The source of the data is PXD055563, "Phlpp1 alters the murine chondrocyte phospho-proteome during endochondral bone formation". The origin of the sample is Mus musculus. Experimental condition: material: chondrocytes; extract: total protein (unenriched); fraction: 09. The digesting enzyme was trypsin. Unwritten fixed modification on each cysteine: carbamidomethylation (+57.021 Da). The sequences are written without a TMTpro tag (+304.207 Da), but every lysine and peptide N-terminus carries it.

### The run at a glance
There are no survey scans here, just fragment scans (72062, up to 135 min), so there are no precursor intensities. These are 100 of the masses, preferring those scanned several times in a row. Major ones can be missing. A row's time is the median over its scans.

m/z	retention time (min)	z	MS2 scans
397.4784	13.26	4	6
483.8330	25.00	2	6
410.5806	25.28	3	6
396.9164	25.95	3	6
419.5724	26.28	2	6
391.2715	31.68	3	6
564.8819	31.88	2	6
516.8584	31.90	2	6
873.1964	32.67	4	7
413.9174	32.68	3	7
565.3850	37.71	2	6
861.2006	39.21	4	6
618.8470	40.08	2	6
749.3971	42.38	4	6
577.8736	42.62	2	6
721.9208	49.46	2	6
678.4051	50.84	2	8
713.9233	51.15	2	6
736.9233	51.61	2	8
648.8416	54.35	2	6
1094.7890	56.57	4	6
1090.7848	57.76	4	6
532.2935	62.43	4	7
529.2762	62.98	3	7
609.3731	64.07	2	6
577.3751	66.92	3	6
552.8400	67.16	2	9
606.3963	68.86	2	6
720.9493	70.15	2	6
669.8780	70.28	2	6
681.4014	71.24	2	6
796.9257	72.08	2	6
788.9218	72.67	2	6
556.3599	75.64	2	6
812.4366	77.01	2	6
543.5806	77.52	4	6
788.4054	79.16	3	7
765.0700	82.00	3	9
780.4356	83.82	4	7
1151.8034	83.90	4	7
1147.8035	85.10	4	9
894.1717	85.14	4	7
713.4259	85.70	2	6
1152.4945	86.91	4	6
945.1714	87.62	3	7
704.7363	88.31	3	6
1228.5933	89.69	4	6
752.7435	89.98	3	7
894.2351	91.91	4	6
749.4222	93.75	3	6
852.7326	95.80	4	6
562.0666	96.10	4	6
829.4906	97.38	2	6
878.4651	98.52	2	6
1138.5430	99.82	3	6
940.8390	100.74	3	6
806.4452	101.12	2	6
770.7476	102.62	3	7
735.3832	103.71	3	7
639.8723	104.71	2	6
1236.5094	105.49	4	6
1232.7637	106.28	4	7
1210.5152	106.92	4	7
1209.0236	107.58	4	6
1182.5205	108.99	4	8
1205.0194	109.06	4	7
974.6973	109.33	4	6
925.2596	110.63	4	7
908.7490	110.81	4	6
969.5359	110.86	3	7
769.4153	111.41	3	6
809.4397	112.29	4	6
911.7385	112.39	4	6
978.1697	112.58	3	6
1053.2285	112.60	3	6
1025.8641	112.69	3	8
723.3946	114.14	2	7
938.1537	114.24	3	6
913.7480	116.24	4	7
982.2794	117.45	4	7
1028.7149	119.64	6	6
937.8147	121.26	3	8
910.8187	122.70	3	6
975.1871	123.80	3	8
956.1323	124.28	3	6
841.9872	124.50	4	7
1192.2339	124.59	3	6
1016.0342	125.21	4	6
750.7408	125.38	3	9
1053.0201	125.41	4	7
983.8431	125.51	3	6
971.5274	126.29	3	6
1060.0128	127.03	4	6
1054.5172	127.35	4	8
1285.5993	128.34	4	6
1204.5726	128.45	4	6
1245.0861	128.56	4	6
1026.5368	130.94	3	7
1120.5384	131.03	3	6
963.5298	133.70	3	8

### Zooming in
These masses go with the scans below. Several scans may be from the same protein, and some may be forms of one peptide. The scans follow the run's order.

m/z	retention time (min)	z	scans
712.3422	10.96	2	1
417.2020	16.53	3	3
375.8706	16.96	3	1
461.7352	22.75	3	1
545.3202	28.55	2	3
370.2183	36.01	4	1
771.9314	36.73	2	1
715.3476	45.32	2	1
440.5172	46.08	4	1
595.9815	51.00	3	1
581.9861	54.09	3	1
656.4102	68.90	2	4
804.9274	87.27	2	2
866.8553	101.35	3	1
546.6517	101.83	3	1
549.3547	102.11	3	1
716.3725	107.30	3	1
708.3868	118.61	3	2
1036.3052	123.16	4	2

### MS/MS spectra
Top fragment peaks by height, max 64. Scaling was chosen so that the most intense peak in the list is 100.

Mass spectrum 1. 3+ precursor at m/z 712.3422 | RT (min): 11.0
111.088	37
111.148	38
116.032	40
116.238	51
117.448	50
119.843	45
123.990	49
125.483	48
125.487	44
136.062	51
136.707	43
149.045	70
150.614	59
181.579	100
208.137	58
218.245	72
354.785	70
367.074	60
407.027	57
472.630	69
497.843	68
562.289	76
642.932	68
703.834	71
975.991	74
Top hit: CPNGDYCSNRRFQR at M+1 - uncertain
Protein: Histone-lysine N-methyltransferase SETD2 (Setd2, E9Q5F9), if the peptide is right
Matched peaks:
mz,ion
562.289,b(2)

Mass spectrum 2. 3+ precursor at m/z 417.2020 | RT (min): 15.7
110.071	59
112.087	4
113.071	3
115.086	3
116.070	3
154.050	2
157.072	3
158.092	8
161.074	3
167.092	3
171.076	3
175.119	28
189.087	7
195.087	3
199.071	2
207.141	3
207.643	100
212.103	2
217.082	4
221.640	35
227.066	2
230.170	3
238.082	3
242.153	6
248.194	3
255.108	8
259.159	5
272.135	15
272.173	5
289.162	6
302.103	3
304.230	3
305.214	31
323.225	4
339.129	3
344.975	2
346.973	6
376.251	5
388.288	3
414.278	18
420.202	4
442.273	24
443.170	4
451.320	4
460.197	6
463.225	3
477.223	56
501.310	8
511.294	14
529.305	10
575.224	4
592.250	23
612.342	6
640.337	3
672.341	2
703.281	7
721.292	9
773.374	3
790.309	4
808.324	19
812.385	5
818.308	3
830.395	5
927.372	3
Top hit: HSEDGMNR - secure
Protein: Transcription factor ETV6 (Etv6, P97360)
Matched peaks:
mz,ion
110.071,immonium H
112.087,immonium R-NH3
158.092,y(1)-NH3
175.119,y(1)
189.087,internal SE-CO
199.071,internal SE-H2O
217.082,internal SE
221.640,b(1)++
272.135,y(2)-NH3
289.162,y(2)
305.214,tag ion
414.278,a(1)
420.202,y(3)
442.273,b(1)
460.197,y(4)-NH3
477.223,y(4)
501.310,a(2)
511.294,b(2)-H2O
529.305,b(2)
575.224,y(5)-NH3
592.250,y(5)
640.337,b(3)-H2O
703.281,y(6)-H2O
721.292,y(6)
773.374,b(4)
790.309,y(7)-H2O
808.324,y(7)
812.385,b(5)-H2O
830.395,b(5)

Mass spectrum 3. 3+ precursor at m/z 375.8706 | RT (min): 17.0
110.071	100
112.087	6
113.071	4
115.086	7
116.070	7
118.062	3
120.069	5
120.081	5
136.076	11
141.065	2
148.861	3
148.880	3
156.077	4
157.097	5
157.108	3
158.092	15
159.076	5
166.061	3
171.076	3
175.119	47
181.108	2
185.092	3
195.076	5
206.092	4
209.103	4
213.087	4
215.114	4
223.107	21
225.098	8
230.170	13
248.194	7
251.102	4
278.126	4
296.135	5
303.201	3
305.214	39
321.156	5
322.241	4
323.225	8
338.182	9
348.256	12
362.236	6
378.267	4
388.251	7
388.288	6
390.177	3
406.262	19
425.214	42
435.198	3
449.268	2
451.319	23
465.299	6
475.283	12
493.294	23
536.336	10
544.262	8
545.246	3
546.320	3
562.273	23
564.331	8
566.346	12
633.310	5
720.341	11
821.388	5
Top hit: TSAHSYR - secure
Protein: Histone-lysine N-methyltransferase SETD2 (Setd2, E9Q5F9)
Matched peaks:
mz,ion
110.071,immonium H
112.087,immonium R-NH3
136.076,immonium Y
141.065,internal SA-H2O
157.108,y(1)-H2O
158.092,y(1)-NH3
159.076,internal SA
175.119,y(1)
181.108,internal AH-CO
209.103,internal AH
223.107,internal SY-CO
225.098,internal HS
251.102,internal SY
278.126,internal SAH-H2O
296.135,internal SAH
305.214,tag ion
321.156,y(2)-NH3
338.182,y(2)
378.267,a(1)
406.262,b(1)
425.214,y(3)
465.299,a(2)
475.283,b(2)-H2O
493.294,b(2)
536.336,a(3)
544.262,y(4)-H2O
545.246,y(4)-NH3
546.320,b(3)-H2O
562.273,y(4)
564.331,b(3)
633.310,y(5)
720.341,y(6)

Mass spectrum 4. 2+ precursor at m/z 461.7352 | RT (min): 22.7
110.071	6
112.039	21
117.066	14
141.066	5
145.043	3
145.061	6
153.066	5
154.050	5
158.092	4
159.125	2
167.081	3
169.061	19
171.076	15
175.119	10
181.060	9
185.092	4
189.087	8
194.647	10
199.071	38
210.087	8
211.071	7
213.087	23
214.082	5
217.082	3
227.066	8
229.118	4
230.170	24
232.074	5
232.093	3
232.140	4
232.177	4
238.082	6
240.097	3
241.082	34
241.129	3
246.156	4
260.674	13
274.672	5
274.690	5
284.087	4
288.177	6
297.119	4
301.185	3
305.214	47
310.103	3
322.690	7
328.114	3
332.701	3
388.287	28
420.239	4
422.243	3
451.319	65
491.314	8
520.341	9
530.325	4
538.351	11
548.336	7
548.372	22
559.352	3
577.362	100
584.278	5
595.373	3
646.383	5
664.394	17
Top hit: unknown

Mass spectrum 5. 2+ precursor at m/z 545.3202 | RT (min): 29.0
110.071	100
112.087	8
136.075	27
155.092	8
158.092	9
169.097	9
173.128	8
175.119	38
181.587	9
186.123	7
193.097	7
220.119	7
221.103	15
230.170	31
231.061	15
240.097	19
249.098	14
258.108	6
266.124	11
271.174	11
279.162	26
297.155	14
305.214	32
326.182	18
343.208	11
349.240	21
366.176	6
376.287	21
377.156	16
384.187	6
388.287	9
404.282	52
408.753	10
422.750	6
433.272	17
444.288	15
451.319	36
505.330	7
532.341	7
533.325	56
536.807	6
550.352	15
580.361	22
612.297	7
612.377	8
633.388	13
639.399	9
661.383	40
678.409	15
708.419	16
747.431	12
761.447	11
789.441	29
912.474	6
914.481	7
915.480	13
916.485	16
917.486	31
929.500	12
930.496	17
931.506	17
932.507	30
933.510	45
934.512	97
Top hit: QVTNPAR - probable
Protein: Sphingomyelin phosphodiesterase 4 (Smpd4, Q6ZPR5)
Matched peaks:
mz,ion
112.087,immonium R-NH3
158.092,y(1)-NH3
175.119,y(1)
305.214,tag ion
326.182,y(3)-NH3
343.208,y(3)
433.272,b(1)
532.341,b(2)
536.807,precursor-NH3++
633.388,b(3)
747.431,b(4)

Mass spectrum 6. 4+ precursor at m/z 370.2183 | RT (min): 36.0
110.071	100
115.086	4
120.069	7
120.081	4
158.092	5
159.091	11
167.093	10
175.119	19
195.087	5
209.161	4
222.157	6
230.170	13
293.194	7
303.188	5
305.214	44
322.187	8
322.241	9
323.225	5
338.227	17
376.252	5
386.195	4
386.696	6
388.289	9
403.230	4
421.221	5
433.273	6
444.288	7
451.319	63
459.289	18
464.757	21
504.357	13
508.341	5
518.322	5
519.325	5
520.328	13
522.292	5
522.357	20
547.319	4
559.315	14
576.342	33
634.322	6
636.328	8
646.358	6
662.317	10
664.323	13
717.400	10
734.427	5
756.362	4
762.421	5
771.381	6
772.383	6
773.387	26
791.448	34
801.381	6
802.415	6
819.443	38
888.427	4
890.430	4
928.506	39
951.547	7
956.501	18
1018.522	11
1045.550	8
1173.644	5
Top hit: RDWGHAK - secure
Protein: GDP-mannose 4,6 dehydratase (Gmds, Q8K0C9)
Matched peaks:
mz,ion
110.071,immonium H
159.091,immonium W
305.214,tag ion
451.319,y(1)
522.357,y(2)
559.315,b(2)-NH3
576.342,b(2)
734.427,a(3)
762.421,b(3)
791.448,a(4)
802.415,b(4)-NH3
819.443,b(4)
928.506,a(5)
956.501,b(5)

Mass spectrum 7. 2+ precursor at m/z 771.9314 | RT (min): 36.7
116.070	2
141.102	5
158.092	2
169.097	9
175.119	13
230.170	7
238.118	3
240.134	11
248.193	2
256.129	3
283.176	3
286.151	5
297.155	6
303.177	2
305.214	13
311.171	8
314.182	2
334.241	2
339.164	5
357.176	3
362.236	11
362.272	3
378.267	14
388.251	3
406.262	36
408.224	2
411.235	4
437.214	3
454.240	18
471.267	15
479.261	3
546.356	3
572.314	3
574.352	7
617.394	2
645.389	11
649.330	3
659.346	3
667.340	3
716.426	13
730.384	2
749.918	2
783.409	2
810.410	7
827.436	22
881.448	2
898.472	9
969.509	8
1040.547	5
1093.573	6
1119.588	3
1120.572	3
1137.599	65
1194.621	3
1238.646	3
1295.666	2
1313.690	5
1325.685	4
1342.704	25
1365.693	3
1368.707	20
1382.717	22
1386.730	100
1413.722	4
Top hit: TPAAAPASTPAQR - secure
Protein: DNA repair protein XRCC1 (Xrcc1, Q60596)
Matched peaks:
mz,ion
141.102,internal PA-CO
158.092,y(1)-NH3
169.097,internal PA
175.119,y(1)
238.118,internal PAS-H2O
240.134,internal PAA
256.129,internal PAS
286.151,y(2)-NH3
297.155,internal PAQ
303.177,y(2)
305.214,tag ion
311.171,internal PAAA
357.176,internal PAST
378.267,a(1)
406.262,b(1)
408.224,internal PAAAP
454.240,y(4)-NH3
471.267,y(4)
479.261,internal PAAAPA
546.356,a(3)
572.314,y(5)
574.352,b(3)
617.394,a(4)
645.389,b(4)
659.346,y(6)
716.426,b(5)
730.384,y(7)
810.410,y(8)-NH3
827.436,y(8)
881.448,y(9)-NH3
898.472,y(9)
969.509,y(10)
1040.547,y(11)
1119.588,y(12)-H2O
1120.572,y(12)-NH3
1137.599,y(12)

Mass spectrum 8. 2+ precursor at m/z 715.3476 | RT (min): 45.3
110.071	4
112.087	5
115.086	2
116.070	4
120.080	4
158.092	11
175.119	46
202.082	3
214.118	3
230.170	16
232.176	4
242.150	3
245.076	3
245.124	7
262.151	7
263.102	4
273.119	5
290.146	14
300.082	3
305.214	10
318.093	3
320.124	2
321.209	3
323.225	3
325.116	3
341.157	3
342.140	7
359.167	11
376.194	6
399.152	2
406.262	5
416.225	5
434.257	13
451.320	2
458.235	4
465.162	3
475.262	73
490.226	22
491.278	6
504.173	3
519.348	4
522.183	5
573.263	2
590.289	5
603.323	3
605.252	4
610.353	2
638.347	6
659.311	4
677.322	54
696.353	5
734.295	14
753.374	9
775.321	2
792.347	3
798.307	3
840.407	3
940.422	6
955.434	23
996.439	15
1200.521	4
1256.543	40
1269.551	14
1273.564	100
Top hit: EGFDSDVNSR - secure
Protein: Elongator complex protein 5 (Elp5, Q99L85)
Matched peaks:
mz,ion
112.087,immonium R-NH3
120.080,immonium F
158.092,y(1)-NH3
175.119,y(1)
202.082,internal NS
214.118,internal VN
245.124,y(2)-NH3
262.151,y(2)
263.102,internal FD
300.082,internal DSD-H2O
305.214,tag ion
318.093,internal DSD
320.124,internal GFD
359.167,y(3)-NH3
376.194,y(3)
406.262,a(1)
434.257,b(1)
458.235,y(4)-NH3
465.162,internal FDSD
475.262,y(4)
491.278,b(2)
573.263,y(5)-NH3
590.289,y(5)
610.353,a(3)
638.347,b(3)
659.311,y(6)-H2O
677.322,y(6)
753.374,b(4)
775.321,y(7)-NH3
792.347,y(7)
840.407,b(5)
955.434,b(6)
996.439,y(9)
Likely interfering peptide: EFDEDAEDR, charge 2, m/z 715.32; its peaks: y(2) 290.146, y(4) 490.226, y(5) 605.252, b(3) 696.353, y(6) 734.295, b(5) 940.422

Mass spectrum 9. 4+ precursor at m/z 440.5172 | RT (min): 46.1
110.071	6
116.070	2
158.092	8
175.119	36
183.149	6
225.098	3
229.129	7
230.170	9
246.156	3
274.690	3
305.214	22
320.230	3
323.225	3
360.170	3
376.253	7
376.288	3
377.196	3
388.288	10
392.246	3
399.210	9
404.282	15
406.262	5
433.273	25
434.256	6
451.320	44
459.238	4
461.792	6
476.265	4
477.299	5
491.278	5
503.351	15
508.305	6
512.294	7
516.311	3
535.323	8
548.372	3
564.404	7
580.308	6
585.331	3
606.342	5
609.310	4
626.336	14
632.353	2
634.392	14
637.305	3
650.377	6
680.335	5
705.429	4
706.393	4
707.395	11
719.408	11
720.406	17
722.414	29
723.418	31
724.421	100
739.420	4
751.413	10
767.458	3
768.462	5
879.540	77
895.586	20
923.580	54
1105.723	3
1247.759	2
Top hit: EGKPINLSHR - secure
Protein: Transcription factor ETV6 (Etv6, P97360)
Matched peaks:
mz,ion
110.071,immonium H
158.092,y(1)-NH3
175.119,y(1)
305.214,tag ion
399.210,y(3)
406.262,a(1)
434.256,b(1)
491.278,b(2)
512.294,y(4)
609.310,y(5)-NH3
626.336,y(5)
739.420,y(6)
895.586,a(3)
923.580,b(3)
1247.759,b(6)

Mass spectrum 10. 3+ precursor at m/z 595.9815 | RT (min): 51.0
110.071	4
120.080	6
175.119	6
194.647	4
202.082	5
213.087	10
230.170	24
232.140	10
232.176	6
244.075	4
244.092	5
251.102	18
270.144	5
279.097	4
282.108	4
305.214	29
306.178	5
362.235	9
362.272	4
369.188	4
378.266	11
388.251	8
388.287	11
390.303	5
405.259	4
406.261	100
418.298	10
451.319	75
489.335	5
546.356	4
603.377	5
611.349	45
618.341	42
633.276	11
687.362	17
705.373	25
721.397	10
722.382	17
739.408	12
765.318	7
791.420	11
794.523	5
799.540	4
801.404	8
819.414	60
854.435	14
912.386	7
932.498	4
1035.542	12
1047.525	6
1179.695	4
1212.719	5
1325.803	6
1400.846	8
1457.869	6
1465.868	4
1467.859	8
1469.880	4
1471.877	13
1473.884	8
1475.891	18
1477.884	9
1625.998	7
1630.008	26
Top hit: TPDSNLDQCK - secure
Protein: High affinity cationic amino acid transporter 1 (Slc7a1, Q09143)
Matched peaks:
mz,ion
202.082,internal SN
213.087,internal PD
244.092,internal DQ
305.214,tag ion
306.178,y(2)++
378.266,a(1)
406.261,b(1)
451.319,y(1)
611.349,y(2)
618.341,b(3)
687.362,b(4)-H2O
705.373,b(4)
721.397,y(3)-H2O
722.382,y(3)-NH3
739.408,y(3)
791.420,a(5)
801.404,b(5)-H2O
819.414,b(5)
854.435,y(4)
932.498,b(6)
1047.525,b(7)

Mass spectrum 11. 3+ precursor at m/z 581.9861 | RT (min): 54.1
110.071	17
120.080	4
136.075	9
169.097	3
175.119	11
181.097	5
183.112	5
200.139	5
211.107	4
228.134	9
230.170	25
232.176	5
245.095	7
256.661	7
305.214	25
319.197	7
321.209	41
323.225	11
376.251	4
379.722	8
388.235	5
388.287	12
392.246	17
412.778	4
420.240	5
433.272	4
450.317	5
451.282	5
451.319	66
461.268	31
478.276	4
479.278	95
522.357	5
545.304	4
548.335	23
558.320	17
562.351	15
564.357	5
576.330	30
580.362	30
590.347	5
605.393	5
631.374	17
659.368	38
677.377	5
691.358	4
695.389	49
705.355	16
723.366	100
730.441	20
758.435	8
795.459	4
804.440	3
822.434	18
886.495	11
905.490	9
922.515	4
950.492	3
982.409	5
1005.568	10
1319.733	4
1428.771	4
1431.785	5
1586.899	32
Top hit: SSPM[+15.9949]VQVDEK - secure
Protein: La-related protein 4 (Larp4, Q8BWW4)
Matched peaks:
mz,ion
200.139,internal VQ-CO
228.134,internal VQ
245.095,internal PM[+15.9949]
305.214,tag ion
392.246,b(1)
451.282,a(2)
451.319,y(1)
461.268,b(2)-H2O
479.278,b(2)
548.335,a(3)
558.320,b(3)-H2O
562.351,y(2)-H2O
576.330,b(3)
580.362,y(2)
659.368,b(4)-CH4SO
677.377,y(3)-H2O
695.389,y(3)
705.355,b(4)-H2O
723.366,b(4)
758.435,b(5)-CH4SO
822.434,b(5)
886.495,b(6)-CH4SO
905.490,y(5)-NH3
922.515,y(5)
950.492,b(6)

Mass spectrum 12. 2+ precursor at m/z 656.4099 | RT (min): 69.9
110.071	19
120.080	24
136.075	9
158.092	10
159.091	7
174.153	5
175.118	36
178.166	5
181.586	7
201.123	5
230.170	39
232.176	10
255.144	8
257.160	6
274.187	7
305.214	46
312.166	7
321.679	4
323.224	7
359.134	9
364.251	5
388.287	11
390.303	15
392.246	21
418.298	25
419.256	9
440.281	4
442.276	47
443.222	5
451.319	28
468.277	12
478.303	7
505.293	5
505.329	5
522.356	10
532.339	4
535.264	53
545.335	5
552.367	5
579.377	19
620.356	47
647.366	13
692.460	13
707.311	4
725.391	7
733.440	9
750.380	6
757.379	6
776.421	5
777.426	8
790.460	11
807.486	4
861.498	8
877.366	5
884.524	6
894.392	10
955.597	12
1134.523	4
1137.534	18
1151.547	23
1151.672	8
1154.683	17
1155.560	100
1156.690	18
Top hit: SLDIGAK - secure
Protein: Extracellular sulfatase Sulf-1 (Sulf1, Q8K007)
Matched peaks:
mz,ion
305.214,tag ion
364.251,a(1)
392.246,b(1)
451.319,y(1)
505.329,b(2)
522.356,y(2)
579.377,y(3)
620.356,b(3)
692.460,y(4)
733.440,b(4)
790.460,b(5)
807.486,y(5)
861.498,b(6)

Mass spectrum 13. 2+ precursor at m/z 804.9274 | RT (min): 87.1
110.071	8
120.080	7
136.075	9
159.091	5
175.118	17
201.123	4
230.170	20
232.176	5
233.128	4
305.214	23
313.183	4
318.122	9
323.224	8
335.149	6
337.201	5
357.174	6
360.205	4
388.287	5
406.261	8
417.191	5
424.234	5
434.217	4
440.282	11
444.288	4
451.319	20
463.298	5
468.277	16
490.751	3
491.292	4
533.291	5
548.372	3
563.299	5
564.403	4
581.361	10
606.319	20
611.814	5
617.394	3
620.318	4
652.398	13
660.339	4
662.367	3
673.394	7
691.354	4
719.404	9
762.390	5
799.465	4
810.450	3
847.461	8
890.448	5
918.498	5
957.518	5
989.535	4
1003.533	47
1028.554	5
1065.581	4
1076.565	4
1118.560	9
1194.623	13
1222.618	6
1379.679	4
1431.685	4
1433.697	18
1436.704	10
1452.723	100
Top hit: WDLQAASVVCR - secure
Protein: Lysyl oxidase homolog 3 (Loxl3, Q9Z175)
Matched peaks:
mz,ion
159.091,immonium W
175.118,y(1)
305.214,tag ion
318.122,y(2)-NH3
335.149,y(2)
357.174,internal DLQ
417.191,y(3)-NH3
434.217,y(3)
463.298,a(1)
491.292,b(1)
606.319,b(2)
620.318,y(5)
691.354,y(6)
719.404,b(3)
762.390,y(7)
847.461,b(4)
890.448,y(8)
918.498,b(5)
989.535,b(6)
1003.533,y(9)
1076.565,b(7)
1118.560,y(10)

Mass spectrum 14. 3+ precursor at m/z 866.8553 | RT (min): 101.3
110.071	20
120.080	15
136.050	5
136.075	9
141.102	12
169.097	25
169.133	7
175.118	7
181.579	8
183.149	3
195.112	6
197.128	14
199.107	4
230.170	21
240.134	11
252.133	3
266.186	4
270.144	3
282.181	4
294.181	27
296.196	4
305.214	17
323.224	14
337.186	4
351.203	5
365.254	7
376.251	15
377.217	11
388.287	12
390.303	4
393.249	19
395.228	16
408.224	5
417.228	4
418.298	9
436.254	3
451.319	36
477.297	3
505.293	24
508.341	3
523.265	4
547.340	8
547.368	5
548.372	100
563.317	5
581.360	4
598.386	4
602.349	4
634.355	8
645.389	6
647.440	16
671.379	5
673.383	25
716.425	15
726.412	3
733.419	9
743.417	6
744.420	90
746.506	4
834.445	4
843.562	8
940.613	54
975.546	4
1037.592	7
Top hit: AEPAAPPVTPAAPALPPVVPK - secure
Protein: Protein PRRC2A (Prrc2a, Q7TSC1)
Matched peaks:
mz,ion
141.102,internal PA-CO
169.097,internal PA
169.133,internal PV-CO
195.112,internal PP
197.128,internal PV
199.107,internal TP
240.134,internal PAA
252.133,internal TPA-H2O
270.144,internal TPA
282.181,internal PAL
294.181,internal PPV
296.196,internal PVV
305.214,tag ion
337.186,internal PAAP
376.251,b(1)
393.249,internal PPVV
395.228,internal PPVT
408.224,internal PAAPA
451.319,y(1)
477.297,a(2)
505.293,b(2)
548.372,y(2)
563.317,internal PPVTPA
602.349,b(3)
645.389,a(4)
647.440,y(3)
673.383,b(4)
716.425,a(5)
726.412,b(5)-H2O
744.420,b(5)
746.506,y(4)
843.562,y(5)
940.613,y(6)
1037.592,b(8)

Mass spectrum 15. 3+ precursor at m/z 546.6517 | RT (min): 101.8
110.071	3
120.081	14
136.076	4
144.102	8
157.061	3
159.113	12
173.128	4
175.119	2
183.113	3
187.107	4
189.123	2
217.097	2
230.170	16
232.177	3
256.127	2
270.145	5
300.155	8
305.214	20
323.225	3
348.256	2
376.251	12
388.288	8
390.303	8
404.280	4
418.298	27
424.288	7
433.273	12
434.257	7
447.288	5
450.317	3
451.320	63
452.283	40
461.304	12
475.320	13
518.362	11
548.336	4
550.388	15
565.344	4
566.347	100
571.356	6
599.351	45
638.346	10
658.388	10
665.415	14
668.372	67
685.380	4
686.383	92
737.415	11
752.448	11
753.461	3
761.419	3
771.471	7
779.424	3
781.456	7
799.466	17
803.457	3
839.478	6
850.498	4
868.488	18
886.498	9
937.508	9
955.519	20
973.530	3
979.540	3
Top hit: FFSLSSVDK - secure
Protein: WD repeat domain phosphoinositide-interacting protein 2 (Wipi2, Q80W47)
Matched peaks:
mz,ion
120.081,immonium F
159.113,internal SV-CO
187.107,internal SV
305.214,tag ion
424.288,a(1)
451.320,y(1)
452.283,b(1)
548.336,y(2)-H2O
566.347,y(2)
571.356,a(2)
599.351,b(2)
658.388,a(3)
665.415,y(3)
668.372,b(3)-H2O
686.383,b(3)
752.448,y(4)
771.471,a(4)
781.456,b(4)-H2O
799.466,b(4)
839.478,y(5)
868.488,b(5)-H2O
886.498,b(5)
955.519,b(6)-H2O
973.530,b(6)

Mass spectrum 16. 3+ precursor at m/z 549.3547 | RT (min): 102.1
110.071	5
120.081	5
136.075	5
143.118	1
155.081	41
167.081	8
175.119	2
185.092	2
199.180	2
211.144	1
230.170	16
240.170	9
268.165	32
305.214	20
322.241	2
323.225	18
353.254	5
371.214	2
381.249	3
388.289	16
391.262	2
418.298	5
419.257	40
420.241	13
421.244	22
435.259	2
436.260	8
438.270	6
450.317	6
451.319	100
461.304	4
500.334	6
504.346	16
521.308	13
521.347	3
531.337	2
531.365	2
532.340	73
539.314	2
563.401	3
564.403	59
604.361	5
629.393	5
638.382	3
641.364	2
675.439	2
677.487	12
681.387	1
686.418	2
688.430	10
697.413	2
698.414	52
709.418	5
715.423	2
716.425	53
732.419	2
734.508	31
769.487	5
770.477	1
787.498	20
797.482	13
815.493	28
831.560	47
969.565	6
Top hit: NLPSVPGLLK - secure
Protein: Amine oxidase [flavin-containing] A (Maoa, Q64133)
Matched peaks:
mz,ion
155.081,internal PG
167.081,internal PS-H2O
185.092,internal PS
211.144,internal LP
268.165,internal PGL
305.214,tag ion
381.249,internal PGLL
391.262,a(1)
419.257,b(1)
451.319,y(1)
504.346,a(2)
532.340,b(2)
564.403,y(2)
629.393,b(3)
677.487,y(3)
688.430,a(4)
698.414,b(4)-H2O
716.425,b(4)
734.508,y(4)
787.498,a(5)
797.482,b(5)-H2O
815.493,b(5)
831.560,y(5)
969.565,b(7)

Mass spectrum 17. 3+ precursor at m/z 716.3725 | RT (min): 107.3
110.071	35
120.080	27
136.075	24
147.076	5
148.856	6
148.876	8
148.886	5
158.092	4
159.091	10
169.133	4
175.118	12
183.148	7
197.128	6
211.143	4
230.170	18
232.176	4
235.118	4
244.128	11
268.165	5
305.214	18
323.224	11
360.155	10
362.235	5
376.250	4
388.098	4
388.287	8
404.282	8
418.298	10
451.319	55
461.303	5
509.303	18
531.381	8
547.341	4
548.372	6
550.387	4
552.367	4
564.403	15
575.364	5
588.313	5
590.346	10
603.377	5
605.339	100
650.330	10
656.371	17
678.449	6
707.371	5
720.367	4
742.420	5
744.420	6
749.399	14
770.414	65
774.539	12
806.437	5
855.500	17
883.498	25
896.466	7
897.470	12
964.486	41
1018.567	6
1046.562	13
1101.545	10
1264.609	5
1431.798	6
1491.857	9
Top hit: GFFNIYHPFDPVAYR - secure
Protein: Triacylglycerol hydrolase DDHD2 (Ddhd2, Q80Y98)
Matched peaks:
mz,ion
110.071,immonium H
120.080,immonium F
136.075,immonium Y
158.092,y(1)-NH3
169.133,internal PV-CO
175.118,y(1)
197.128,internal PV
235.118,internal HP
268.165,internal PVA
305.214,tag ion
360.155,internal PFD
362.235,b(1)
509.303,b(2)
588.313,y(5)-NH3
605.339,y(5)
656.371,b(3)
720.367,y(6)
742.420,a(4)
770.414,b(4)
855.500,a(5)
883.498,b(5)
896.466,b(13)-H2O++
964.486,y(8)
1018.567,a(6)
1046.562,b(6)
1101.545,y(9)
1264.609,y(10)

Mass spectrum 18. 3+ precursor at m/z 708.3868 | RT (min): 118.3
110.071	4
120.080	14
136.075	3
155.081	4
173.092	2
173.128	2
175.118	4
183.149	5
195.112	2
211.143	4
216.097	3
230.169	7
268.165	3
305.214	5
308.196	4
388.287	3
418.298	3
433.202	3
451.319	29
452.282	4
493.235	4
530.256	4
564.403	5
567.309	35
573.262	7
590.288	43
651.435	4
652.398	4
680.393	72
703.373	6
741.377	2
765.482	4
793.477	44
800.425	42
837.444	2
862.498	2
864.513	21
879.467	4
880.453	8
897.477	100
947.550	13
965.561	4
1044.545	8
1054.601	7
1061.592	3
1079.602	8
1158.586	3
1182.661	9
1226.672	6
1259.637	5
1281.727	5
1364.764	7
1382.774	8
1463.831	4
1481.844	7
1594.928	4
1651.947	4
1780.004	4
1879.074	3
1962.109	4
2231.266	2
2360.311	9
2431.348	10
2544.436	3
Top hit: FDLLATNFPPLPGSSSR - secure
Protein: La-related protein 4 (Larp4, Q8BWW4)
Matched peaks:
mz,ion
120.080,immonium F
155.081,internal PG
173.092,internal AT
175.118,y(1)
183.149,internal PL-CO
195.112,internal PP
211.143,internal PL
216.097,internal TN
268.165,internal LPG
305.214,tag ion
308.196,internal PPL
452.282,b(1)
493.235,y(5)
567.309,b(2)
573.262,y(6)-NH3
590.288,y(6)
652.398,a(3)
680.393,b(3)
703.373,y(7)
765.482,a(4)
793.477,b(4)
800.425,y(8)
864.513,b(5)
879.467,y(9)-H2O
880.453,y(9)-NH3
897.477,y(9)
947.550,b(6)-H2O
965.561,b(6)
1044.545,y(10)
1061.592,b(7)-H2O
1079.602,b(7)
1158.586,y(11)
1226.672,b(8)
1259.637,y(12)

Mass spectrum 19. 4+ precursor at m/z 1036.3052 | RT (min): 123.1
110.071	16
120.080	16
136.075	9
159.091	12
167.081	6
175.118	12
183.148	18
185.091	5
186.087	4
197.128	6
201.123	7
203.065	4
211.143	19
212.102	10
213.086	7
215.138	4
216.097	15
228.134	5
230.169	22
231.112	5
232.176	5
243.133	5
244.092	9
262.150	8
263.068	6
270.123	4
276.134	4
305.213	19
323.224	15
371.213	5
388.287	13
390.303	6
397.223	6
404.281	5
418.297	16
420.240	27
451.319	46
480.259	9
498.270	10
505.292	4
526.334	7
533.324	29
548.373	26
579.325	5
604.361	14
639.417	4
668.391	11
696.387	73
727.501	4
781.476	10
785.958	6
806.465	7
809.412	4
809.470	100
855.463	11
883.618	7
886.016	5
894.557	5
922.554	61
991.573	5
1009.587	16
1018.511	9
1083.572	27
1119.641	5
Top hit: DLYLISQM[+15.9949]DSDQFVPIWTVANMEEIKK - probable
Protein: La-related protein 4 (Larp4, Q8BWW4)
Matched peaks:
mz,ion
120.080,immonium F
136.075,immonium Y
159.091,immonium W
183.148,internal PI-CO
186.087,internal AN
197.128,internal VP
201.123,internal IS
203.065,internal DS
211.143,internal PI
215.138,internal EI-CO
216.097,internal SQ
243.133,internal EI
244.092,internal DQ
263.068,internal M[+15.9949]D
276.134,internal QF
305.213,tag ion
397.223,internal PIW
420.240,b(1)
451.319,y(1)
498.270,internal PIWT
533.324,b(2)
668.391,a(3)
696.387,b(3)
781.476,a(4)
785.958,y(8)++
809.470,b(4)
883.618,y(2)
886.016,y(10)++
894.557,a(5)
922.554,b(5)
991.573,b(6)-H2O
1009.587,b(6)
1119.641,b(7)-H2O

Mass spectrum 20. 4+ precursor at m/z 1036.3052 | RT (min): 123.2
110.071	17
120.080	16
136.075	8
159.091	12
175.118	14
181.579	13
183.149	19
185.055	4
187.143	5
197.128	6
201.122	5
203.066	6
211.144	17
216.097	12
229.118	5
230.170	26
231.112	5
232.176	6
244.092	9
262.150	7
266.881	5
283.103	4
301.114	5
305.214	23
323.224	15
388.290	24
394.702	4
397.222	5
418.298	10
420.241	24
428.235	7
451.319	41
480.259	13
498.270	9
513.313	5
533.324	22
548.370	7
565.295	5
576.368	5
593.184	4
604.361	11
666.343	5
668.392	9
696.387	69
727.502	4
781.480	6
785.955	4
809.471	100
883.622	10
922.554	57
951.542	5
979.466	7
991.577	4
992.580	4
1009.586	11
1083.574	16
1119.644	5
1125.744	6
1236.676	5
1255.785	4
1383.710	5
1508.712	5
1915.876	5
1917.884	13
The same precursor as scan 19 and at about the same time. A modification may sit on another residue here, which would move the fragments between the two sites. Recurring here: scan 19's b(1), b(2), b(3), b(4), b(5), b(6), y(1) and y(2).
Top hit: DLYLISQMDSDQFVPIWTVANM[+15.9949]EEIKK - uncertain or DLYLISQM[+15.9949]DSDQFVPIWTVANMEEIKK - outside chance
The fragments leave the site open.
Protein: La-related protein 4 (Larp4, Q8BWW4)
Matched peaks for the first candidate:
mz,ion
120.080,immonium F
136.075,immonium Y
159.091,immonium W
183.149,internal PI-CO
185.055,internal DS-H2O
197.128,internal VP
201.122,internal IS
203.066,internal DS
211.144,internal PI
216.097,internal SQ
244.092,internal DQ
305.214,tag ion
397.222,internal PIW
420.241,b(1)
451.319,y(1)
498.270,internal PIWT
533.324,b(2)
668.392,a(3)
696.387,b(3)
781.480,a(4)
809.471,b(4)
883.622,y(2)
922.554,b(5)
991.577,b(6)-H2O
992.580,b(6)-H2O iso1
1009.586,b(6)
1119.644,b(7)-H2O
1125.744,y(4)
1383.710,b(9)

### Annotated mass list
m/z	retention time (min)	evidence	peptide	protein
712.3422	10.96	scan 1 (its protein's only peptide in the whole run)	CPNGDYCSNRRFQR at M+1 (only a guess)	Setd2, if the peptide is right (rests on one peptide)
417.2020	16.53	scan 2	HSEDGMNR	Etv6
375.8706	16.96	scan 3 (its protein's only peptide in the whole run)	TSAHSYR	Setd2 (rests on one peptide)
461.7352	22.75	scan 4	not assigned	-
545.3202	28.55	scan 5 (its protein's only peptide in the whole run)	QVTNPAR	Smpd4 (rests on one peptide)
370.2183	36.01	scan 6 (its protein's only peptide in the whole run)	RDWGHAK	Gmds (rests on one peptide)
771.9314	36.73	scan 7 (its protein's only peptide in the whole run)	TPAAAPASTPAQR	Xrcc1 (rests on one peptide)
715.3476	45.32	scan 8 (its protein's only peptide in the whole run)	EGFDSDVNSR	Elp5 (rests on one peptide)
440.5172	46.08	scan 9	EGKPINLSHR	Etv6
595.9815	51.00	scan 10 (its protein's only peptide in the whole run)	TPDSNLDQCK	Slc7a1 (rests on one peptide)
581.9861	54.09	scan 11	SSPM[+15.9949]VQVDEK	Larp4
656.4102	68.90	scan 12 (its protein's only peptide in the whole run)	SLDIGAK	Sulf1 (rests on one peptide)
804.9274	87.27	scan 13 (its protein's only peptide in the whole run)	WDLQAASVVCR	Loxl3 (rests on one peptide)
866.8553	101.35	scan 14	AEPAAPPVTPAAPALPPVVPK	Prrc2a
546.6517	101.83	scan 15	FFSLSSVDK	Wipi2
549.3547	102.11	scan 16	NLPSVPGLLK	Maoa
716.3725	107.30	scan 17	GFFNIYHPFDPVAYR	Ddhd2
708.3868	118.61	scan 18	FDLLATNFPPLPGSSSR	Larp4
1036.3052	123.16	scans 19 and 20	DLYLISQM[+15.9949]DSDQFVPIWTVANMEEIKK	Larp4

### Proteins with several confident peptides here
- Scans 2 and 9: 2 peptides of Transcription factor ETV6 (Etv6, P97360). These scans cover residues 288-305 of its 485 residues.
- Scans 11, 18, 19 and 20: 3 peptides of La-related protein 4 (Larp4, Q8BWW4). These scans cover residues 135-161, 175-184 and 472-488 of its 719 residues.